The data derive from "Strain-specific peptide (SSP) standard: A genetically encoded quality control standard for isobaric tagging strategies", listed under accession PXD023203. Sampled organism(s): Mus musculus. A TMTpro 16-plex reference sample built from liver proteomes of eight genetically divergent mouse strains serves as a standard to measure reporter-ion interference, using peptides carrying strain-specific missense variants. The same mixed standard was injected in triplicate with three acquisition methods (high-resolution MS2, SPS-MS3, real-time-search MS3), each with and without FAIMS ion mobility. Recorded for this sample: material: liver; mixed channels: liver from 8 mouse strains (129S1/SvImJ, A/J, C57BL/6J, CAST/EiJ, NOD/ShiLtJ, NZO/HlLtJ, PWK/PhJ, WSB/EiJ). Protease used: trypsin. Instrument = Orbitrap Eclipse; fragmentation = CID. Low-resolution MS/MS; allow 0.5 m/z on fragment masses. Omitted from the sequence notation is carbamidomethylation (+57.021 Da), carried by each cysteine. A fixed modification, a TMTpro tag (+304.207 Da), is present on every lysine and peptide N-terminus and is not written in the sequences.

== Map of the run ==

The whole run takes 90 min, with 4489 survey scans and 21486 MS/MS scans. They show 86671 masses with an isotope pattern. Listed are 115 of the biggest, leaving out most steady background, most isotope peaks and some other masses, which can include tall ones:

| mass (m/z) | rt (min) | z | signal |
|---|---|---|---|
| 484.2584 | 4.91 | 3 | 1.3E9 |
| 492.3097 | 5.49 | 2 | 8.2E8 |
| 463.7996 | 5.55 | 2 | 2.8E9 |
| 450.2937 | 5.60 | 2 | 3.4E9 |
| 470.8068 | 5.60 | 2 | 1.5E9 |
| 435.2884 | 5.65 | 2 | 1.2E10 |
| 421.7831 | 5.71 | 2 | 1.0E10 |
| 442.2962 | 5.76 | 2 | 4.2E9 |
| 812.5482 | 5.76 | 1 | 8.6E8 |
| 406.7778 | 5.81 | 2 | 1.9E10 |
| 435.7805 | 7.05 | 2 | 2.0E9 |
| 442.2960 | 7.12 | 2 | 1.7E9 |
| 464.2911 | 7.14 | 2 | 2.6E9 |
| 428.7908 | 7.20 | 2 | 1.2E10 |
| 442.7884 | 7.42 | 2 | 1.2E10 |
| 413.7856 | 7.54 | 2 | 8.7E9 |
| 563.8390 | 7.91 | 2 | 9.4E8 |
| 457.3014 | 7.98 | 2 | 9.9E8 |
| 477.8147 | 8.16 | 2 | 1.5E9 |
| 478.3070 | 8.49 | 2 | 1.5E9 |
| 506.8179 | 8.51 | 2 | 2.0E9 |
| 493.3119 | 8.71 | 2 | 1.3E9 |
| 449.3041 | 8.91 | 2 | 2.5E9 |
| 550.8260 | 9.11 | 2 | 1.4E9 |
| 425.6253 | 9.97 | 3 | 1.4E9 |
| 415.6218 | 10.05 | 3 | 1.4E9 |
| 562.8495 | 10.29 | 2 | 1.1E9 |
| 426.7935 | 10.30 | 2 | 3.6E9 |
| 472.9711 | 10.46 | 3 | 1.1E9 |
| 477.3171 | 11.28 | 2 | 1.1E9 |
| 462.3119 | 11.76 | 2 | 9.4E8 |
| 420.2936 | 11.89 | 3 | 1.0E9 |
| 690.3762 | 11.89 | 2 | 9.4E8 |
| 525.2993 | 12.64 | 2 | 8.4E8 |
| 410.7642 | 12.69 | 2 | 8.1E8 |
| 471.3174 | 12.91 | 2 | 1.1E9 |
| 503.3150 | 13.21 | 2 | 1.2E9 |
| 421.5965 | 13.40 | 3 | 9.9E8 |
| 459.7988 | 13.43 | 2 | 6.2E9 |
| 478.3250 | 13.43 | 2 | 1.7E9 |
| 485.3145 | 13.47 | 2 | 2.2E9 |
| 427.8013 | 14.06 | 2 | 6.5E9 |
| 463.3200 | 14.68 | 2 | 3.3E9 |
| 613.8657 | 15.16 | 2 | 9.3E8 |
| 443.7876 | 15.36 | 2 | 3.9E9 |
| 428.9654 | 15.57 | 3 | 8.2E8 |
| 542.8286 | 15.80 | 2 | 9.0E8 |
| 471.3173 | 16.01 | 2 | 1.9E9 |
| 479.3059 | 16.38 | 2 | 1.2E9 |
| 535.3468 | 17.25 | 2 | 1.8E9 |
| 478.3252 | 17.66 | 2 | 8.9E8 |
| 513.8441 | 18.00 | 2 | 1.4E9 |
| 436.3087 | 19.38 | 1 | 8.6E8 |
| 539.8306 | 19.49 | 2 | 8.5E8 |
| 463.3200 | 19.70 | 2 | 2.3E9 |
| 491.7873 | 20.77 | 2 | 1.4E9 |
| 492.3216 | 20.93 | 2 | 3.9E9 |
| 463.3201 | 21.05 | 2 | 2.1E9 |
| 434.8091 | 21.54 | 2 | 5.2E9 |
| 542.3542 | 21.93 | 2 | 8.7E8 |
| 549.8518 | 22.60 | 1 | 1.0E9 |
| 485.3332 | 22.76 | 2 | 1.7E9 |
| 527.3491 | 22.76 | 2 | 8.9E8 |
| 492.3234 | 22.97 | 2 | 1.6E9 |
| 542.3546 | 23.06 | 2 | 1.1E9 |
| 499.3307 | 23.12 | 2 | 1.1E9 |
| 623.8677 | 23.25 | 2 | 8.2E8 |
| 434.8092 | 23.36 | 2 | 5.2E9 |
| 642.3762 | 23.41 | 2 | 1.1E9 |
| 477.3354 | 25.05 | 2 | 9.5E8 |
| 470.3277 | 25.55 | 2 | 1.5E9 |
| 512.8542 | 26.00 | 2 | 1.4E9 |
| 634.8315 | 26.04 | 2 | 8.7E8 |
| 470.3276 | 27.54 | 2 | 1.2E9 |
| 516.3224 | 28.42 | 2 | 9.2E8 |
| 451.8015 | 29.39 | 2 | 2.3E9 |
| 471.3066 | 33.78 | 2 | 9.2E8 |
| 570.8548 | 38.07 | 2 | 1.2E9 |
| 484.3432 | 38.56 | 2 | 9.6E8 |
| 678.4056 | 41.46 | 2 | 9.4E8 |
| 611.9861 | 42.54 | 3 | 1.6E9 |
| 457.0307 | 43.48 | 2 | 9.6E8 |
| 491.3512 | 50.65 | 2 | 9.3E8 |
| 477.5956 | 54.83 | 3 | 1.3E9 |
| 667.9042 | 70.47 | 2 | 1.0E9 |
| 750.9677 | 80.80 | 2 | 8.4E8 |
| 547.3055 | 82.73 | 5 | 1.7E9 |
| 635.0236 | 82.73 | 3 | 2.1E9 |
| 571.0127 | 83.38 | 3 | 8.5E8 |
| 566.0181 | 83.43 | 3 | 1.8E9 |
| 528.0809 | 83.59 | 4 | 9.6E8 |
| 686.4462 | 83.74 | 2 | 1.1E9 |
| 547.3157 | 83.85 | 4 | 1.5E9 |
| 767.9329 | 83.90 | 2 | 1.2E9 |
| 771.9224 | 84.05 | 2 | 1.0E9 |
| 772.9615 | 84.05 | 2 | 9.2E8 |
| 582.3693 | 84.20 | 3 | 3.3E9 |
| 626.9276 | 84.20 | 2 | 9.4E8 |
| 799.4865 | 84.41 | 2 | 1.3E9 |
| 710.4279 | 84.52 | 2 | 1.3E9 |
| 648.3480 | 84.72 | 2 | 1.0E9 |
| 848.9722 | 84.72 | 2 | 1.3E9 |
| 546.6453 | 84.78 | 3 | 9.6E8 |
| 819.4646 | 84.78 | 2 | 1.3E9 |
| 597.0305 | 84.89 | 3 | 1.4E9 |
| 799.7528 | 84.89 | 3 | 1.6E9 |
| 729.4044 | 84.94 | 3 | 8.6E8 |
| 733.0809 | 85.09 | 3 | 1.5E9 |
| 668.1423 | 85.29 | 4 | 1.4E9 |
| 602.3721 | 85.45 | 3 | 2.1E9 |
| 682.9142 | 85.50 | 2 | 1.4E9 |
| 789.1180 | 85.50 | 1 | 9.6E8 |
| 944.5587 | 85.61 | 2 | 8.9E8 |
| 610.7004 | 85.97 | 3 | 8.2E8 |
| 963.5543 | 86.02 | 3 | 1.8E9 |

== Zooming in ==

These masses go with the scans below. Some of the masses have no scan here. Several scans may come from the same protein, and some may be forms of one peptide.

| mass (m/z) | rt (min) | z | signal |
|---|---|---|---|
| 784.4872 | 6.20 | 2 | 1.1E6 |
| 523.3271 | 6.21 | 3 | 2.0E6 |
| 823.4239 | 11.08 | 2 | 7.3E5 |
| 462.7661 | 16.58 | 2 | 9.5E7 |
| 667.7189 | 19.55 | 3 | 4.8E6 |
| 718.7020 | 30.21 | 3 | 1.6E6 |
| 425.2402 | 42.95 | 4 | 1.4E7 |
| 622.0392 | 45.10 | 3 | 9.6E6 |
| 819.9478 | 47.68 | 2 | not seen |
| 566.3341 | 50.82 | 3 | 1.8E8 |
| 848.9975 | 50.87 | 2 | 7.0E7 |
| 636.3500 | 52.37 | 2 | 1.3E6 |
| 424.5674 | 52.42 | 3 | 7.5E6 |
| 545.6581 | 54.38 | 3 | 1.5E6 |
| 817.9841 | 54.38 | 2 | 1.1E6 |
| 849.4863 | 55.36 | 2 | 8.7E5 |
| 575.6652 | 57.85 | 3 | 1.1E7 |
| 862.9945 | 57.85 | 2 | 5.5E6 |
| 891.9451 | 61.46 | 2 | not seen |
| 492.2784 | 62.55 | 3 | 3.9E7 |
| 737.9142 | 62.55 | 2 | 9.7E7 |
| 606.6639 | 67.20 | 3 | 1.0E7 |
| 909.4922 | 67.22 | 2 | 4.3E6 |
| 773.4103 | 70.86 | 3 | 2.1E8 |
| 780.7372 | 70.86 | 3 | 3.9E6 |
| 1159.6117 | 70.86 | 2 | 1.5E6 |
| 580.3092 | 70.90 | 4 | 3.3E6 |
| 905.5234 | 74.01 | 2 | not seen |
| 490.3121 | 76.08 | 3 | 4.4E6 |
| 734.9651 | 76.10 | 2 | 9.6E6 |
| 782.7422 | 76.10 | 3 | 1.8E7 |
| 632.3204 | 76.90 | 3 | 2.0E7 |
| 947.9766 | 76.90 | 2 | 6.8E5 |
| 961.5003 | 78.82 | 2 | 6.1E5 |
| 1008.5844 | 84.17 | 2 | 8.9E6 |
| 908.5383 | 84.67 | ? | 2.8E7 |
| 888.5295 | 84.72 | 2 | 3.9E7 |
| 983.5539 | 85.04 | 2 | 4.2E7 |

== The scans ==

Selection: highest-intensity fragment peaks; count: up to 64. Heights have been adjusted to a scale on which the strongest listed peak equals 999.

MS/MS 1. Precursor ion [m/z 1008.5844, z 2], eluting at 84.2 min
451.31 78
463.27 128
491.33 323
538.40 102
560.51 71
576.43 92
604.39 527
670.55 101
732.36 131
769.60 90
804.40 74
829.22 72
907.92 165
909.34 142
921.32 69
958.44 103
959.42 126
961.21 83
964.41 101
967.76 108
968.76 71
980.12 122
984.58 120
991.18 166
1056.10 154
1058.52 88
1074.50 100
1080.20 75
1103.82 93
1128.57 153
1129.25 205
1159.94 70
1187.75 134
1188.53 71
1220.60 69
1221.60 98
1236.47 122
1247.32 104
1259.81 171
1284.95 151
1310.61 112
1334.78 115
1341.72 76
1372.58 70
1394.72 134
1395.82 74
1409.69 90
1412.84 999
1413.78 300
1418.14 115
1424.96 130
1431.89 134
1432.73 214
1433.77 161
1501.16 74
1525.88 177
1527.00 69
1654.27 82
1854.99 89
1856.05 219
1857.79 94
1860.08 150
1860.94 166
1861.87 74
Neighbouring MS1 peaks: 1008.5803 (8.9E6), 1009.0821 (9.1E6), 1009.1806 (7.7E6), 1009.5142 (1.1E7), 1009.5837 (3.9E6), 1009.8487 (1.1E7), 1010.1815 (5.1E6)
Likeliest peptide: WIPQNDLLGHSK
Estimated confidence: 0.95
Explained peaks:
451.31 y1
463.27 a1
491.33 b1
538.40 y2
576.43 a2
604.39 b2
732.36 y4
1058.52 b6
1187.75 y8
1341.72 b9
1394.72 y10-H2O
1412.84 y10
1413.78 y10 M+1
1525.88 y11
1527.00 y11 M+1

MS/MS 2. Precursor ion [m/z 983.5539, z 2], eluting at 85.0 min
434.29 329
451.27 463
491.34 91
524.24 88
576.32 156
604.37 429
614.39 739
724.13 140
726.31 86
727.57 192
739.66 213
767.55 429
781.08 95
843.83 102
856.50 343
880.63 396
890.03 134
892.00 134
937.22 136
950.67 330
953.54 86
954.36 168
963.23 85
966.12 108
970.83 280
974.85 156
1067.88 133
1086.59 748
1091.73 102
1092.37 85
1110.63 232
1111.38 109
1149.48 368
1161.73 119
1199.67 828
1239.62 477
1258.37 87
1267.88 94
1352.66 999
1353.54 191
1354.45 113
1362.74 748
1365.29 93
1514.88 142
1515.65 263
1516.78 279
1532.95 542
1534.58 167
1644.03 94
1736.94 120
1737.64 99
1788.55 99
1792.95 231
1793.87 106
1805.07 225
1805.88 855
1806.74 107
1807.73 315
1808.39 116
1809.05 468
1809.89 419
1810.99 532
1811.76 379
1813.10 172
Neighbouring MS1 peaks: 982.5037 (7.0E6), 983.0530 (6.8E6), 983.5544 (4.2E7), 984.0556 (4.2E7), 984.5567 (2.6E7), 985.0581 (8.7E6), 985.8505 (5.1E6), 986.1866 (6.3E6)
Likeliest peptide: EGLYITEEIYK
Estimated confidence: 0.99
Explained peaks:
434.29 b1
451.27 y1
491.34 b2
576.32 a3
604.37 b3
614.39 y2
727.57 y3
856.50 y4
880.63 b5
953.54 a6
974.85 precursor-H2O++
1086.59 y6
1110.63 b7
1199.67 y7
1239.62 b8
1352.66 b9
1353.54 b9 M+1
1362.74 y8
1514.88 y10-H2O
1515.65 b10
1516.78 b10 M+1
1532.95 y10

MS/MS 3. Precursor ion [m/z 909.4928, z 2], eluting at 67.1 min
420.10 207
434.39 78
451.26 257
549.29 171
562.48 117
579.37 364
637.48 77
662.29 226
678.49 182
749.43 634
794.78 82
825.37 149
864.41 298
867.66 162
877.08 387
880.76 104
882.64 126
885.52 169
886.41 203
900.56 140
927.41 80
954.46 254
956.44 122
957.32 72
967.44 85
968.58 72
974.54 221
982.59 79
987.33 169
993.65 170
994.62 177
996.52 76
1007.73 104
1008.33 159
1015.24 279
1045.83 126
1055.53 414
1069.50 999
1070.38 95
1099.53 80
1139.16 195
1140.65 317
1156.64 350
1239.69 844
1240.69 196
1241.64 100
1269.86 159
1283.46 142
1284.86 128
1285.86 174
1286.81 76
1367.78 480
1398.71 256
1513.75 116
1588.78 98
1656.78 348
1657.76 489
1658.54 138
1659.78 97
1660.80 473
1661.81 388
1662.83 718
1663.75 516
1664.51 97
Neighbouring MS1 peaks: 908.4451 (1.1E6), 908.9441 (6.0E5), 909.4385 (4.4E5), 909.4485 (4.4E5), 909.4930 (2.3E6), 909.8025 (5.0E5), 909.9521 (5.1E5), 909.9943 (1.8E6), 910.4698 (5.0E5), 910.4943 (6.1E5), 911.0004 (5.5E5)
Likeliest peptide: DELYEDAVQK
Estimated confidence: 0.99
Explained peaks:
420.10 b1
434.39 y1-NH3
451.26 y1
549.29 b2
579.37 y2
662.29 b3
678.49 y3
749.43 y4
825.37 b4
864.41 y5
900.56 precursor-H2O++
954.46 b5
993.65 y6
1069.50 b6
1070.38 b6 M+1
1140.65 b7
1156.64 y7
1239.69 b8
1240.69 b8 M+1
1367.78 b9
1398.71 y9

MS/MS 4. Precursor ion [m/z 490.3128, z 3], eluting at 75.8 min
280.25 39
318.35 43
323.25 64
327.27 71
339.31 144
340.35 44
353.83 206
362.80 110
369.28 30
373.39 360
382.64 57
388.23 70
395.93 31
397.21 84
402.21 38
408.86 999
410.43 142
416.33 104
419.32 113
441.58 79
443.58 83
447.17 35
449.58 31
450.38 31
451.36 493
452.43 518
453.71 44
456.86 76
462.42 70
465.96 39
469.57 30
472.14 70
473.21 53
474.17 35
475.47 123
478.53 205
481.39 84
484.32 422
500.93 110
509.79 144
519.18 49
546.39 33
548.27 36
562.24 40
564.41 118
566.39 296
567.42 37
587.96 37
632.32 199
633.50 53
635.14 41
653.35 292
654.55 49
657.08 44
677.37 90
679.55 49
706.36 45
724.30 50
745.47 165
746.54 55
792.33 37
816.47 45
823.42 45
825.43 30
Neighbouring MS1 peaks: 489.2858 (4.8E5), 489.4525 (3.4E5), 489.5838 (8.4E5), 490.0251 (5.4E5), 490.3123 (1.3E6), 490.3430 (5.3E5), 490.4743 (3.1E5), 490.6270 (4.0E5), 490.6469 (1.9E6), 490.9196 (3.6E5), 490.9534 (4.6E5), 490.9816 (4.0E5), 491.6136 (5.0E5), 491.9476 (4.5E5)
Likeliest peptide: TIILASDK
Estimated confidence: 0.99
Explained peaks:
353.83 y4-H2O++
362.80 y4++
373.39 b4++
408.86 b5++
410.43 y5-H2O++
419.32 y5++
451.36 y1
452.43 b6++
484.32 precursor-H2O+++
500.93 b7-H2O++
509.79 b7++
519.18 b2
566.39 y2
567.42 y2 M+1
632.32 b3
633.50 b3 M+1
653.35 y3
724.30 y4
745.47 b4
746.54 b4 M+1
816.47 b5

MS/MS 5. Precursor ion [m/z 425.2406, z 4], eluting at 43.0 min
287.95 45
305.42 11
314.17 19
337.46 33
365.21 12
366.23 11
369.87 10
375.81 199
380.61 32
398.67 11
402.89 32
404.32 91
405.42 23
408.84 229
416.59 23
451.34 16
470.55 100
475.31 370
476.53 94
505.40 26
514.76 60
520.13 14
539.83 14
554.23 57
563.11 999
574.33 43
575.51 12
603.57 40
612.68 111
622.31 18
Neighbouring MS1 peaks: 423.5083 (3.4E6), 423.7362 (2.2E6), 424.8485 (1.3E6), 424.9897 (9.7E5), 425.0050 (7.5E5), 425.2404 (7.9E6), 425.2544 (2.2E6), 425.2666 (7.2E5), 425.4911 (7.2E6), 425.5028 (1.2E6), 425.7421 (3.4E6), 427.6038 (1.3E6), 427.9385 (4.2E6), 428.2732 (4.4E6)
Likeliest peptide: VAVN(+0.98)GVHLHYQR
Estimated confidence: 0.80
Explained peaks:
375.81 y9+++
404.32 b1
405.42 b1 M+1
408.84 y10+++
475.31 b2
505.40 y8++
563.11 y9++
574.33 b3
575.51 b3 M+1
612.68 y10++

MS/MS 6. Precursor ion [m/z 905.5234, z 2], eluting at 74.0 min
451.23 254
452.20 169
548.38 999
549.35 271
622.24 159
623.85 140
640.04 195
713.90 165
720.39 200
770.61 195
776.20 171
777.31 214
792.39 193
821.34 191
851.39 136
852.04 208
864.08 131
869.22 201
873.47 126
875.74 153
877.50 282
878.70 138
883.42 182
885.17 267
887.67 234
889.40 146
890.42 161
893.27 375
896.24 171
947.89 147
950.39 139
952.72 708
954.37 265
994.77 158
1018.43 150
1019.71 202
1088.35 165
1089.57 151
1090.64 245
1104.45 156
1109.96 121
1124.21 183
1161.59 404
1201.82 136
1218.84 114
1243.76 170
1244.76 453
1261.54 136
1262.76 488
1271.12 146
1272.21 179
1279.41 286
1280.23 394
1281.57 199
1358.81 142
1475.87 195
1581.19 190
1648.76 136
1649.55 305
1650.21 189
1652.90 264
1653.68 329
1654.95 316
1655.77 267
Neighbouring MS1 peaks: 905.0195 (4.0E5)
Likeliest peptide: FGMHLQAATPK as its M+1 isotope
Estimated confidence: 0.99
Explained peaks:
451.23 y1
548.38 y2
549.35 y2 M+1
622.24 b3-H2O
640.04 b3
720.39 y4
777.31 b4
890.42 b5
896.24 precursor-H2O++
1018.43 b6
1261.54 b9
1358.81 b10

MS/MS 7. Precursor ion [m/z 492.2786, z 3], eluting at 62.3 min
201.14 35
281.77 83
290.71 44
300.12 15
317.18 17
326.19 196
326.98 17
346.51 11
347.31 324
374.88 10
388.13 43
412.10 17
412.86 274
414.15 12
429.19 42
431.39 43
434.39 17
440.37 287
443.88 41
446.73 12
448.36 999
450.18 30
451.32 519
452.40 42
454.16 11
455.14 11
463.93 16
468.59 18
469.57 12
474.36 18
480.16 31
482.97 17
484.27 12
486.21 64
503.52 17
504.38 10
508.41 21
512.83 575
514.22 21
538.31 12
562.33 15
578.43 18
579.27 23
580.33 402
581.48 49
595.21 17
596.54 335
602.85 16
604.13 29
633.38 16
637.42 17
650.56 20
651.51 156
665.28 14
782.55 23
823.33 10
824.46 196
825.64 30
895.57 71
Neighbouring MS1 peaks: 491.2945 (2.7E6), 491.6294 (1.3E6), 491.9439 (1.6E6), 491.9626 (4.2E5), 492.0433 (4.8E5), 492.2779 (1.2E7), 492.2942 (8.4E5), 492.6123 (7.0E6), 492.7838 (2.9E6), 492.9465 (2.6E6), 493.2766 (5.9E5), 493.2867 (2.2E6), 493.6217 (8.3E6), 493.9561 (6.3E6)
Likeliest peptide: GSFPMAEK
Estimated confidence: 0.99
Explained peaks:
281.77 y2-H2O++
290.71 y2++
326.19 y3++
347.31 b4++
412.86 b5++
440.37 y5++
448.36 b6++
451.32 y1
452.40 y1 M+1
512.83 b7++
580.33 y2
581.48 y2 M+1
596.54 b3
651.51 y3
782.55 y4
824.46 b5
825.64 b5 M+1
895.57 b6

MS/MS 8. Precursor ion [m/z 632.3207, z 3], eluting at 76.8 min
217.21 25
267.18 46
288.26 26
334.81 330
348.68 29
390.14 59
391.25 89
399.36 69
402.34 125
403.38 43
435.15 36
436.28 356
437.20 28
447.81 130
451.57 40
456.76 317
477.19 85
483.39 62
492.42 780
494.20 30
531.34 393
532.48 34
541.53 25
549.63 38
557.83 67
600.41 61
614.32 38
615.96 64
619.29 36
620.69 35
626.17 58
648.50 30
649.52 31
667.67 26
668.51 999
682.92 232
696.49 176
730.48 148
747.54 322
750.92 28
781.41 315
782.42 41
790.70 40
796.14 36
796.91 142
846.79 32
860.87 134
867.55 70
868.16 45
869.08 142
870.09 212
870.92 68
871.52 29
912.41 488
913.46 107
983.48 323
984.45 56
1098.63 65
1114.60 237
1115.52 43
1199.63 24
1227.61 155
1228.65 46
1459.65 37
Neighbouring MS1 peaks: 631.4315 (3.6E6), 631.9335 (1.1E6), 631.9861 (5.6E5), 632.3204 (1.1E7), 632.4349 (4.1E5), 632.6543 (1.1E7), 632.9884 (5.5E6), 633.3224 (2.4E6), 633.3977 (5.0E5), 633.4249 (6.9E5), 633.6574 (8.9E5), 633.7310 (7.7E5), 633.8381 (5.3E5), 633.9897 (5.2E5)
Likeliest peptide: MPYTDAMIHEVQR
Estimated confidence: 0.99
Explained peaks:
334.81 y5++
391.25 y6++
402.34 y3
403.38 y3 M+1
436.28 b1
437.20 b1 M+1
447.81 y7-H2O++
456.76 y7++
492.42 y8++ or b6++
531.34 y4
532.48 y4 M+1
557.83 b7++
600.41 y10++
614.32 b8++
668.51 y5 or a3
682.92 b9++
696.49 b3
730.48 y12++
747.54 b10++
781.41 y6
782.42 y6 M+1
796.91 b11++
860.87 b12++
912.41 y7 or b5
983.48 y8 or b6
1098.63 y9
1114.60 b7
1115.52 b7 M+1
1199.63 y10
1227.61 b8
1228.65 b8 M+1
1459.65 y12

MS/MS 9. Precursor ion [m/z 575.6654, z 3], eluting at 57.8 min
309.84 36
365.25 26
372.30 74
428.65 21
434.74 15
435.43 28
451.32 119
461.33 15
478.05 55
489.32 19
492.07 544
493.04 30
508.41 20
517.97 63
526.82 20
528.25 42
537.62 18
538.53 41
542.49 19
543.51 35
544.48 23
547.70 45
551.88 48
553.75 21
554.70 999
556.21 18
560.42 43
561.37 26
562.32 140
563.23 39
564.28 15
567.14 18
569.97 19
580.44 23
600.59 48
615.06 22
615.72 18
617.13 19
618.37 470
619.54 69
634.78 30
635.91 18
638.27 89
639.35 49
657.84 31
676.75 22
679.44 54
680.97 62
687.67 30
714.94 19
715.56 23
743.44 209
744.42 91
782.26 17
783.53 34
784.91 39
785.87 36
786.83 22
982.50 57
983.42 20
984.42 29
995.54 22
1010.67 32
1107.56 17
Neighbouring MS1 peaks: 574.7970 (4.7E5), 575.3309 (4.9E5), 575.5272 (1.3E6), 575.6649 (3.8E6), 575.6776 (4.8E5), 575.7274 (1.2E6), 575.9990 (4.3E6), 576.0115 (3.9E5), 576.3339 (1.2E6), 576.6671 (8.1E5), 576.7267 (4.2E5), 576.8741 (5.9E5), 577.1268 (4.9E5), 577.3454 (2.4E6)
Likeliest peptide: NQAPPGLYT(+27.99)K
Estimated confidence: 0.90
Explained peaks:
435.43 b6++
451.32 y1
492.07 b7++
554.70 y7++
562.32 y2-H2O
563.23 y2-H2O M+1
580.44 y2
618.37 b3
619.54 b3 M+1
638.27 b9++
715.56 b4
743.44 y3
744.42 y3 M+1
982.50 b7
983.42 b7 M+1
1010.67 y6

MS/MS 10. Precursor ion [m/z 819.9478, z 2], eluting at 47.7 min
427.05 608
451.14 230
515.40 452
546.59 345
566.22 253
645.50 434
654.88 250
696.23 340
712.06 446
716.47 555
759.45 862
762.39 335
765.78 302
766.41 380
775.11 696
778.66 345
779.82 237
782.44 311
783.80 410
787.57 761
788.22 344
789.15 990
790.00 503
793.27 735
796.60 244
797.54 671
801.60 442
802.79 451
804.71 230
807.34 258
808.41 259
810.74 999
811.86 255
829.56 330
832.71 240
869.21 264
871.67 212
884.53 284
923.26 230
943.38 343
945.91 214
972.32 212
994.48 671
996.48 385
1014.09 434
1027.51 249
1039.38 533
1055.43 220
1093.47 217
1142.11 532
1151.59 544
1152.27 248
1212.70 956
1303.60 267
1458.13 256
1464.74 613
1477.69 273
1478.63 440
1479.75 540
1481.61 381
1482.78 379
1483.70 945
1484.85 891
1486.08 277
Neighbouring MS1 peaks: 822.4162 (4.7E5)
Likeliest peptide: GALVAINPGDHDR
Estimated confidence: 0.99
Explained peaks:
645.50 b4
696.23 y6
716.47 b5
810.74 precursor-H2O++
829.56 b6
994.48 y9
1093.47 y10
1212.70 b10
1464.74 b12

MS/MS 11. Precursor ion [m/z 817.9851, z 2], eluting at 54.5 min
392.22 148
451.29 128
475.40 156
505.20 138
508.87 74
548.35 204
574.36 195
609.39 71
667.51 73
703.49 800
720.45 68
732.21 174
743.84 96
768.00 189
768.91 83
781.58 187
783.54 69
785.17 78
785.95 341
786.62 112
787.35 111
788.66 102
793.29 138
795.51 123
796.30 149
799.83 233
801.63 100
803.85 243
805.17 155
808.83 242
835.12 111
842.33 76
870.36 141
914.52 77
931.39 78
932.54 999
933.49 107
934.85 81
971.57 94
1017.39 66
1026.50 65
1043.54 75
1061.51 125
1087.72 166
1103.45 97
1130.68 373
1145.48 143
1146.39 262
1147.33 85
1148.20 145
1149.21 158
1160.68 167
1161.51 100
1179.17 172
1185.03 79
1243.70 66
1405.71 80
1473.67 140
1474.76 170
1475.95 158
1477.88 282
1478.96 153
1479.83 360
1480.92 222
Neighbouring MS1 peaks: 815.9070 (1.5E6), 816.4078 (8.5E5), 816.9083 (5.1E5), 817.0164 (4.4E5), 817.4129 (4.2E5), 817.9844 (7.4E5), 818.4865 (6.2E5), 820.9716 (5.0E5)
Likeliest peptide: GIVEPPEGTK
Estimated confidence: 0.99
Explained peaks:
451.29 y1
475.40 b2
574.36 b3
609.39 y3
703.49 b4
720.45 y4-H2O
783.54 b5-NH3
914.52 y6-H2O
932.54 y6
933.49 y6 M+1
1026.50 b7
1043.54 y7-H2O
1061.51 y7
1160.68 y8
1161.51 y8 M+1

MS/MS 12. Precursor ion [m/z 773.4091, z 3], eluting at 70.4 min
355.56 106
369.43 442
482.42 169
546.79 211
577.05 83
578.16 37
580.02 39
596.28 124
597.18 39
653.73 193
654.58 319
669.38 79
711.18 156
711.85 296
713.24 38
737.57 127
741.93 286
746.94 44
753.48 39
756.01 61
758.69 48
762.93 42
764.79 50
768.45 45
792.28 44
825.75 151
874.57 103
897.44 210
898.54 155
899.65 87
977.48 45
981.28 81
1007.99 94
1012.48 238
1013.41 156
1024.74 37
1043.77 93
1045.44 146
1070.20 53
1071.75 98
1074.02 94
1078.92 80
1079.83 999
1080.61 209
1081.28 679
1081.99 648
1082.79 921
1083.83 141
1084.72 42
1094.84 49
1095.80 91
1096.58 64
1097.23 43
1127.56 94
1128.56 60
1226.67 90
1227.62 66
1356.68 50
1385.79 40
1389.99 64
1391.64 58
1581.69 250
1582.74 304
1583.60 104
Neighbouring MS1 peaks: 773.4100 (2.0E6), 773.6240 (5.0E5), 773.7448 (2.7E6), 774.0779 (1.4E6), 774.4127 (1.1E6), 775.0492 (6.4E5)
Likeliest peptide: KPEEVDDEVFYSPR
Estimated confidence: 0.99
Explained peaks:
369.43 b1++
482.42 b3++
546.79 b4++
596.28 b5++
653.73 b6++
669.38 y5
711.85 b7++
737.57 b1
768.45 y6
825.75 b9++
897.44 y7
898.54 y7 M+1
1012.48 y8
1013.41 y8 M+1
1127.56 y9
1128.56 y9 M+1
1226.67 y10
1227.62 y10 M+1
1581.69 y13
1582.74 y13 M+1

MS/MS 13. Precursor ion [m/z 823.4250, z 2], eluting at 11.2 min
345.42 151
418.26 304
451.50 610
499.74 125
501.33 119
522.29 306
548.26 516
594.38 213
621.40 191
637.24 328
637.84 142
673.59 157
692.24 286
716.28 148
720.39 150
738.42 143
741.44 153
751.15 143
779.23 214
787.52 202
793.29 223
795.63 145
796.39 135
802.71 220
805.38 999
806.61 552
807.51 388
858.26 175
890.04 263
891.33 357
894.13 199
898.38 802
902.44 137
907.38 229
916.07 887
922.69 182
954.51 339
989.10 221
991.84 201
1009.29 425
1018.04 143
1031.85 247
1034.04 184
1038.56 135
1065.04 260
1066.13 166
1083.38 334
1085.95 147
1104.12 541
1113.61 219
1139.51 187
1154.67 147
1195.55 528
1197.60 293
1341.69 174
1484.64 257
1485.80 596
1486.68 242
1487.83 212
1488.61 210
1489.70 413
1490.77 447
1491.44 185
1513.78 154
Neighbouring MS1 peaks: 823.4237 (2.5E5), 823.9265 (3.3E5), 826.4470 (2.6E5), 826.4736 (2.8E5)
Likeliest peptide: EEESTEGEK
Estimated confidence: 0.95
Explained peaks:
451.50 y1
637.24 y3
692.24 b3
779.23 b4
954.51 y6
1009.29 b6
1083.38 y7
1195.55 b8

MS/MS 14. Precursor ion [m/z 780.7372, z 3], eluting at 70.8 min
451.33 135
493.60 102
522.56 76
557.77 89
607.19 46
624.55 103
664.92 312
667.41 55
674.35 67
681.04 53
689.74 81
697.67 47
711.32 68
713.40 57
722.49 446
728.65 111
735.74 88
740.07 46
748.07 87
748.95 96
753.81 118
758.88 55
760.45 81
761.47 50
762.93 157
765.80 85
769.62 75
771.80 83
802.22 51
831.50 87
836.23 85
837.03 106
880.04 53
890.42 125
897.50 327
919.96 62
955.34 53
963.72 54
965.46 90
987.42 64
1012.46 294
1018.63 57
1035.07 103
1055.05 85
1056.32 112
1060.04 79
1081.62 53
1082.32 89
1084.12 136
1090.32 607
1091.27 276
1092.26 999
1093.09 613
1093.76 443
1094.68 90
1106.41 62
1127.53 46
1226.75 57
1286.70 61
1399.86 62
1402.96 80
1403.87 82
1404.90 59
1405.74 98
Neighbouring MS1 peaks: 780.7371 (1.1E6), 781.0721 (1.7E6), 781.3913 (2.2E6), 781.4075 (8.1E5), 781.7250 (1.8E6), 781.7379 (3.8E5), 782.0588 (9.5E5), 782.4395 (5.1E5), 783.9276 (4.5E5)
Likeliest peptide: unknown

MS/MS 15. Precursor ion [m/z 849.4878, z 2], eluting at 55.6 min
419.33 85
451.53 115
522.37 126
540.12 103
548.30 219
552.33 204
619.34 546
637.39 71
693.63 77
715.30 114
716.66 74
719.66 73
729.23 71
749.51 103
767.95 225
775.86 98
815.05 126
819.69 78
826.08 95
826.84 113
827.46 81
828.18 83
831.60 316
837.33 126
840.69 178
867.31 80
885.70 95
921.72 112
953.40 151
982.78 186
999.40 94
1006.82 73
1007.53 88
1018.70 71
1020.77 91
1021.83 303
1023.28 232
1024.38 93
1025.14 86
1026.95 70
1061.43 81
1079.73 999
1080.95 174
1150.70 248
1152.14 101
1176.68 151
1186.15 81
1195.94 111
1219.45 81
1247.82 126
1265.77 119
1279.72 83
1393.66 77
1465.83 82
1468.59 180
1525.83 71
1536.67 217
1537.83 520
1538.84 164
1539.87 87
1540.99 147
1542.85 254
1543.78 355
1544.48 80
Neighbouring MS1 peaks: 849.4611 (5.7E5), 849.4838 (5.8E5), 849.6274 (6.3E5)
Likeliest peptide: NQ(+0.98)APPGLYTK
Estimated confidence: 0.90
Lower-ranked matches: N(+0.98)QAPPGLYTK (0.05)
Too few site-determining ions to place the modification firmly.
Explained peaks, assuming the first:
419.33 b1
451.53 y1
548.30 b2
552.33 y2
619.34 b3
715.30 y3
716.66 b4
840.69 precursor-H2O++
885.70 y5
982.78 y6
1079.73 y7
1150.70 y8
1247.82 b9
1279.72 y9

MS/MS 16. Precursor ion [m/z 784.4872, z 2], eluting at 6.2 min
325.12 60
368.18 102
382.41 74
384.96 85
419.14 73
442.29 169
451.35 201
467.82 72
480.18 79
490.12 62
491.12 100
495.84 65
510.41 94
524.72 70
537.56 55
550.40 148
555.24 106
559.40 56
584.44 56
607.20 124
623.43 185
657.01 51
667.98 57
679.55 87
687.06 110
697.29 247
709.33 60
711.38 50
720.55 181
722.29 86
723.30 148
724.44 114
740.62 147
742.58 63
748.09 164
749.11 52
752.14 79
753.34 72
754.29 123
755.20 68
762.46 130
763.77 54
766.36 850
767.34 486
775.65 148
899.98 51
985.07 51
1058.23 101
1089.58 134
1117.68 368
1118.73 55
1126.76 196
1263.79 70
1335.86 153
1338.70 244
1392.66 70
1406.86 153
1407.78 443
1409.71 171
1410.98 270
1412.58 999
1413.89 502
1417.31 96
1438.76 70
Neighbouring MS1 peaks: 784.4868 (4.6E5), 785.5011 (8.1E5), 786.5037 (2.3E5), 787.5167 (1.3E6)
Likeliest peptide: HVRPSHVK
Estimated confidence: 0.90
Explained peaks:
442.29 b1
451.35 y1
550.40 y2
559.40 b7++
679.55 b3-H2O
775.65 precursor-H2O++
1117.68 b7
1118.73 b7 M+1
1126.76 y7

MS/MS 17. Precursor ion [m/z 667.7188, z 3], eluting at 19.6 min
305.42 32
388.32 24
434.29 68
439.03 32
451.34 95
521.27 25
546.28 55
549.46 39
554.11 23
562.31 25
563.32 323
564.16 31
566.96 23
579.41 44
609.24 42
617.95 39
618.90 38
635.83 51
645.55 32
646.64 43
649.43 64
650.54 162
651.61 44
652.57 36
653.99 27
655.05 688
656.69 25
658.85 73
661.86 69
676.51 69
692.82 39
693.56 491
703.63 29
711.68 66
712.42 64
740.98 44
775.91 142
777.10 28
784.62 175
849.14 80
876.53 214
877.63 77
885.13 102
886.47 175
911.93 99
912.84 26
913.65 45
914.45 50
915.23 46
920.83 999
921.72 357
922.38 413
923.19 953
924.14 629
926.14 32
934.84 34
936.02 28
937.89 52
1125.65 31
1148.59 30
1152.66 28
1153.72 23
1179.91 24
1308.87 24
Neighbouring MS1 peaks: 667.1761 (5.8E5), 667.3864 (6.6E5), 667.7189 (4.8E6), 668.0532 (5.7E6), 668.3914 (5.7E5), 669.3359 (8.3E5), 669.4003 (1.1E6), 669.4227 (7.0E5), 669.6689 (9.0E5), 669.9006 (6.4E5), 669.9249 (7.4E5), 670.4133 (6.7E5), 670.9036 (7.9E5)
Likeliest peptide: ESGDKPEAQK
Estimated confidence: 0.99
Explained peaks:
439.03 y5++
451.34 y1
521.27 b2
563.32 b5++
579.41 y2
650.54 y3
651.61 y3 M+1
655.05 y6++
676.51 b7++
693.56 b4
740.98 y8++
775.91 b9++
784.62 y9++
876.53 y5
877.63 y5 M+1
1125.65 b5
1308.87 y6

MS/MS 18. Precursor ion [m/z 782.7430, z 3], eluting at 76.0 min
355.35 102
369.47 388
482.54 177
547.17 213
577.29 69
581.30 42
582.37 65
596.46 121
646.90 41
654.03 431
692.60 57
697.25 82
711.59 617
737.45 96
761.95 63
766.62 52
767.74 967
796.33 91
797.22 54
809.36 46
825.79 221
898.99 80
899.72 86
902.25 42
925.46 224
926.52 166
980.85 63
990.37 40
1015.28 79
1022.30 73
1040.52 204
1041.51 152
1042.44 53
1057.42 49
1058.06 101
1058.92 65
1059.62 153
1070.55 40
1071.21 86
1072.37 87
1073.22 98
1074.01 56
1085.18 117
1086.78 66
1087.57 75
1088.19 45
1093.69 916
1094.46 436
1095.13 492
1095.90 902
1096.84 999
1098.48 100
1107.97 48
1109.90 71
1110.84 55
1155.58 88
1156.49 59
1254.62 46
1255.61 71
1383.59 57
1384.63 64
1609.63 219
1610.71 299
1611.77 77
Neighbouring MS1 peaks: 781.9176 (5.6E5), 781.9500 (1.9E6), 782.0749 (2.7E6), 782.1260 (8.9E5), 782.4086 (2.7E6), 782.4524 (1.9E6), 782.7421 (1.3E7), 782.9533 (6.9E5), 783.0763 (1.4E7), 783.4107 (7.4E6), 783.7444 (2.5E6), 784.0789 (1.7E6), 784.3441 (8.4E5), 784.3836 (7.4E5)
Compared with scan 12, this peptide measures about 28.00 Da heavier. Recurring here: scan 12's b1, b1++, b3++, b4++, b5++, b6++, b7++ and b9++. Shifted by that mass: that scan's y5 to 697.25, y6 to 796.33, y7 to 925.46, y8 to 1040.52, y9 to 1155.58.
Likeliest peptide: KPEEVDDEVFYS(+27.99)PR
Estimated confidence: 0.85
Explained peaks:
369.47 b1++
482.54 b3++
547.17 b4++
596.46 b5++
654.03 b6++
692.60 y11++
697.25 y5
711.59 b7++
737.45 b1
796.33 y6
797.22 y6 M+1
825.79 b9++
898.99 b10++
925.46 y7
926.52 y7 M+1
980.85 b11++
1040.52 y8
1041.51 y8 M+1
1086.78 b13++
1155.58 y9
1156.49 y9 M+1
1254.62 y10
1383.59 y11
1609.63 y13

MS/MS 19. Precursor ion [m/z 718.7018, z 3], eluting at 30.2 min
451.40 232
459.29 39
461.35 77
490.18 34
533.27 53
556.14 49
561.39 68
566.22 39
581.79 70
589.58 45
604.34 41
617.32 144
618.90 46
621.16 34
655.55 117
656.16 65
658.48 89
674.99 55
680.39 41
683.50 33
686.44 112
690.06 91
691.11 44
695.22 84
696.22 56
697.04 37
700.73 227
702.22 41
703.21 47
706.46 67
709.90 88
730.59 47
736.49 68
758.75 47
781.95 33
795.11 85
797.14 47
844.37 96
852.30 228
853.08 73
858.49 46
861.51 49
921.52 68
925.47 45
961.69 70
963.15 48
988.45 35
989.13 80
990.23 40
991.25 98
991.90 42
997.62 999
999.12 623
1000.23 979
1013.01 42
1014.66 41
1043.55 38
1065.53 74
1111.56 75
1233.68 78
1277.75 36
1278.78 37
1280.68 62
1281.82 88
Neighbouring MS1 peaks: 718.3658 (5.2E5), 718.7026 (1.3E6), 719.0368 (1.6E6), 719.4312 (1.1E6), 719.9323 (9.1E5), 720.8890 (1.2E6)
Likeliest peptide: unknown

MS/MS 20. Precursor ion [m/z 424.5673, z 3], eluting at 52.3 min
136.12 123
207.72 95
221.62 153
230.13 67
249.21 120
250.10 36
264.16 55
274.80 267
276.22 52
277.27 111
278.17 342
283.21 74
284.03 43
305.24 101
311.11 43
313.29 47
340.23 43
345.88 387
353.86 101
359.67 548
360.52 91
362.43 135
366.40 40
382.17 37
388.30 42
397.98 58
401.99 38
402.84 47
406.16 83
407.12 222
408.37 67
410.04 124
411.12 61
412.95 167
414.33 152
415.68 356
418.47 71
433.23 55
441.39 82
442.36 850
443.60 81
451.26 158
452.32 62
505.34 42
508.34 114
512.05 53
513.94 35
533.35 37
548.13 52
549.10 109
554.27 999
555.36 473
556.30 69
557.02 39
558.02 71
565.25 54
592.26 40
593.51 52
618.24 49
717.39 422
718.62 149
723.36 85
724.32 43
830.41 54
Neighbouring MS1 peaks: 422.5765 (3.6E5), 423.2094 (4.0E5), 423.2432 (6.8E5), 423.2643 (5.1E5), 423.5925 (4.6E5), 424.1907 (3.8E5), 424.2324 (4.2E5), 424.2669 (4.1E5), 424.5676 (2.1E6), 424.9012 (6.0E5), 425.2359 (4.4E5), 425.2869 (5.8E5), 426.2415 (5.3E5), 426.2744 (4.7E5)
Likeliest peptide: HLYFMTR
Estimated confidence: 0.98
Explained peaks:
136.12 imm(Y)
221.62 b1++
276.22 y2
359.67 y5++ or b3++
414.33 a1
415.68 y6++
433.23 b4++
442.36 b1
554.27 y4
717.39 y5
830.41 y6

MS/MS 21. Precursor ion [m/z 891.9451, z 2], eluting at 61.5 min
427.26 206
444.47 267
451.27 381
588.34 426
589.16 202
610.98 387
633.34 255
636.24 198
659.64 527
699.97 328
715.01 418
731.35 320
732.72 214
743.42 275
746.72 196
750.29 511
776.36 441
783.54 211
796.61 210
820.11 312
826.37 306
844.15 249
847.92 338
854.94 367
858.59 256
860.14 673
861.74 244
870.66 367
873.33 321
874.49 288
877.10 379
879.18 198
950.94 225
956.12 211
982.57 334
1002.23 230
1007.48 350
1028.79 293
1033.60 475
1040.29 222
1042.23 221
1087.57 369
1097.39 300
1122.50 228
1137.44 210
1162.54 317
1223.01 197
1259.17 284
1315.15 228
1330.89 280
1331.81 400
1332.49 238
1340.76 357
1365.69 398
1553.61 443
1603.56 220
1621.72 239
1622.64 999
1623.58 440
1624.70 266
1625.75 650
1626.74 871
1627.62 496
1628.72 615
Likeliest peptide: INEDQEEEAVFR
Estimated confidence: 0.90
Explained peaks:
633.34 a3
750.29 y6
776.36 b4
879.18 y7
1007.48 y8
1033.60 b6
1122.50 y9
1162.54 b7
1365.69 y11

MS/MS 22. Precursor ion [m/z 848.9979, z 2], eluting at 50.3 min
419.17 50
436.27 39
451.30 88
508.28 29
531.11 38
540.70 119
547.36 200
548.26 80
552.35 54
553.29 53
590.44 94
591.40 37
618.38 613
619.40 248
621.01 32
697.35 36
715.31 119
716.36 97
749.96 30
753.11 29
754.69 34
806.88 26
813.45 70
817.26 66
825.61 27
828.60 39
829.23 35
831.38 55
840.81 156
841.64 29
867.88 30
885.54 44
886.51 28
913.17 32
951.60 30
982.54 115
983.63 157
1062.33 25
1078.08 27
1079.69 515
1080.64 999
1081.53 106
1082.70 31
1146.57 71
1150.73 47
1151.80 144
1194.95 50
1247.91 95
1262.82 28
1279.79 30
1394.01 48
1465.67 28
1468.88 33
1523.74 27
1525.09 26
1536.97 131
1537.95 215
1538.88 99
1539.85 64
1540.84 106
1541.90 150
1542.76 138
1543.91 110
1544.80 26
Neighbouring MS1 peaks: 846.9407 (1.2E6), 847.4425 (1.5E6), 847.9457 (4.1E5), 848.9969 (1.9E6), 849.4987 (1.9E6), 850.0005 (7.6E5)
Against scan 15, this peptide measures about 0.98 Da lighter. The peaks in common include scan 15's b1, y1, y2, y5, y7 and y8.
Likeliest peptide: NQAPPGLYTK
Estimated confidence: 0.99
Explained peaks:
419.17 b1
451.30 y1
540.70 y7++
547.36 b2
548.26 b2 M+1
552.35 y2
590.44 a3
618.38 b3
619.40 b3 M+1
715.31 b4 or y3
828.60 y4
840.81 precursor-NH3++
885.54 y5
886.51 y5 M+1
982.54 y6 or b7
1079.69 y7
1150.73 y8

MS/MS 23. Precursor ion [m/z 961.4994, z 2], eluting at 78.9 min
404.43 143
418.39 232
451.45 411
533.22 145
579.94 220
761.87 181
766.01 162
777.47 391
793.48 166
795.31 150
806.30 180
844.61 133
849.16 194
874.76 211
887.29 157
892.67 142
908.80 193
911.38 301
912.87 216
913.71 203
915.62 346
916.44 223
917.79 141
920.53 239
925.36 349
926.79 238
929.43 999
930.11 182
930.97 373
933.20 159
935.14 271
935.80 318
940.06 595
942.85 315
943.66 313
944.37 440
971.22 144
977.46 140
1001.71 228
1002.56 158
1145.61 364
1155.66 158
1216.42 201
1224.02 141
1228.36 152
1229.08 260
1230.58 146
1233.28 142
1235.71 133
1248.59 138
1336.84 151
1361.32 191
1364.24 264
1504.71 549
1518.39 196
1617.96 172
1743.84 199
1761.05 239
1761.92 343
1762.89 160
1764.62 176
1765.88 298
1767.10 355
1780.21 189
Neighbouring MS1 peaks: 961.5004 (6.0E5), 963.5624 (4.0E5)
Likeliest peptide: LSQGSPLSWEETQR
Estimated confidence: 0.40
Explained peaks:
418.39 b1
533.22 y4
777.47 b5
1145.61 y9
1504.71 y13

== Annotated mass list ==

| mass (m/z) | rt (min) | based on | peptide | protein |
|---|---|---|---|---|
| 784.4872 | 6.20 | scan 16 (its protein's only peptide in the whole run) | HVRPSHVK | Ces2a (rests on one peptide) |
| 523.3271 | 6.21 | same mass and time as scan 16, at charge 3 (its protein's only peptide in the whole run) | HVRPSHVK | Ces2a (rests on one peptide) |
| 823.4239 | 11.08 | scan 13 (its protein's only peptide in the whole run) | EEESTEGEK | Chd4 (rests on one peptide) |
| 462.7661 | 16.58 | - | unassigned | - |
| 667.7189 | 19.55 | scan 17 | ESGDKPEAQK | Hyou1 |
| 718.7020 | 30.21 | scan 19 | unassigned | - |
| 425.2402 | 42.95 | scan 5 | VAVN(+0.98)GVHLHYQR (uncertain) | Bphl, if the peptide is right |
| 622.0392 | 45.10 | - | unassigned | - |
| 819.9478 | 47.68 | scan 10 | GALVAINPGDHDR | Tpmt |
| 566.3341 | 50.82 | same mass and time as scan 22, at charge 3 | NQAPPGLYTK | Ass1 |
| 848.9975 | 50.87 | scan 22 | NQAPPGLYTK | Ass1 |
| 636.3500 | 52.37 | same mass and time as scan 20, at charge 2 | HLYFMTR | Acox2 |
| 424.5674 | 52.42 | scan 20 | HLYFMTR | Acox2 |
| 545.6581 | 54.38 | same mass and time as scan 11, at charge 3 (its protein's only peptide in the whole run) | GIVEPPEGTK | Cmah (rests on one peptide) |
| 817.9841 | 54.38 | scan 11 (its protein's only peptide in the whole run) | GIVEPPEGTK | Cmah (rests on one peptide) |
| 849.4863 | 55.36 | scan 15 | NQ(+0.98)APPGLYTK (site uncertain) | Ass1 |
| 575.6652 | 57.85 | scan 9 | NQAPPGLYT(+27.99)K | Ass1 |
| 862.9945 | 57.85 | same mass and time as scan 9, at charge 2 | NQAPPGLYT(+27.99)K | Ass1 |
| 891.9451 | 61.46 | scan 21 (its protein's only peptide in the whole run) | INEDQEEEAVFR | Engase (rests on one peptide) |
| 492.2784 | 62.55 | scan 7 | GSFPMAEK | Cyp2c29 |
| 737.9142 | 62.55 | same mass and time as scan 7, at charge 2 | GSFPMAEK | Cyp2c29 |
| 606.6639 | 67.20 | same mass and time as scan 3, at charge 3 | DELYEDAVQK | Acox2 |
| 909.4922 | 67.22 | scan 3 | DELYEDAVQK | Acox2 |
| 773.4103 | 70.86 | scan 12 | KPEEVDDEVFYSPR | Otc |
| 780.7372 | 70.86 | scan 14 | unassigned | - |
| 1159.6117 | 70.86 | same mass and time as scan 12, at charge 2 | KPEEVDDEVFYSPR | Otc |
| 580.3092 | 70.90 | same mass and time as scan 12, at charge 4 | KPEEVDDEVFYSPR | Otc |
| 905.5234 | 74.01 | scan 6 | FGMHLQAATPK as its M+1 isotope | Otc |
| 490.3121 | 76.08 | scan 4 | TIILASDK | Mup11 (or a close relative) |
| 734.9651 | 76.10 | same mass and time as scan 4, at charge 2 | TIILASDK | Mup11 (or a close relative) |
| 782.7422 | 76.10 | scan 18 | KPEEVDDEVFYS(+27.99)PR | Otc |
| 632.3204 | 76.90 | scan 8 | MPYTDAMIHEVQR | Cyp2c29 (or a close relative) |
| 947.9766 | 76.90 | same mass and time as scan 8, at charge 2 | MPYTDAMIHEVQR | Cyp2c29 (or a close relative) |
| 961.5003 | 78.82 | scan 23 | LSQGSPLSWEETQR (only a guess) | Gclc, if the peptide is right |
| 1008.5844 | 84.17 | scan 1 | WIPQNDLLGHSK | Ugt2b34 |
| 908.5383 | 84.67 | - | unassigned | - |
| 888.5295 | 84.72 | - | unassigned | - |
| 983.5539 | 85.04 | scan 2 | EGLYITEEIYK | Arg1 |

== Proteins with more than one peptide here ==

- Scans 3 and 20: 2 peptides of Peroxisomal acyl-coenzyme A oxidase 2 (Acox2, Q9QXD1). These scans cover residues 67-83 of its 681 residues.
- Scans 6, 12 and 18: 2 peptides of Ornithine transcarbamylase, mitochondrial (Otc, P11725). These scans cover residues 211-221 and 307-320 of its 354 residues.
- Scans 7 and 8: 2 peptides of Cytochrome P450 2C29 (Cyp2c29, Q64458). These scans cover residues 98-105 and 345-357 of its 490 residues. 1 of the peptides could also come from a close relative.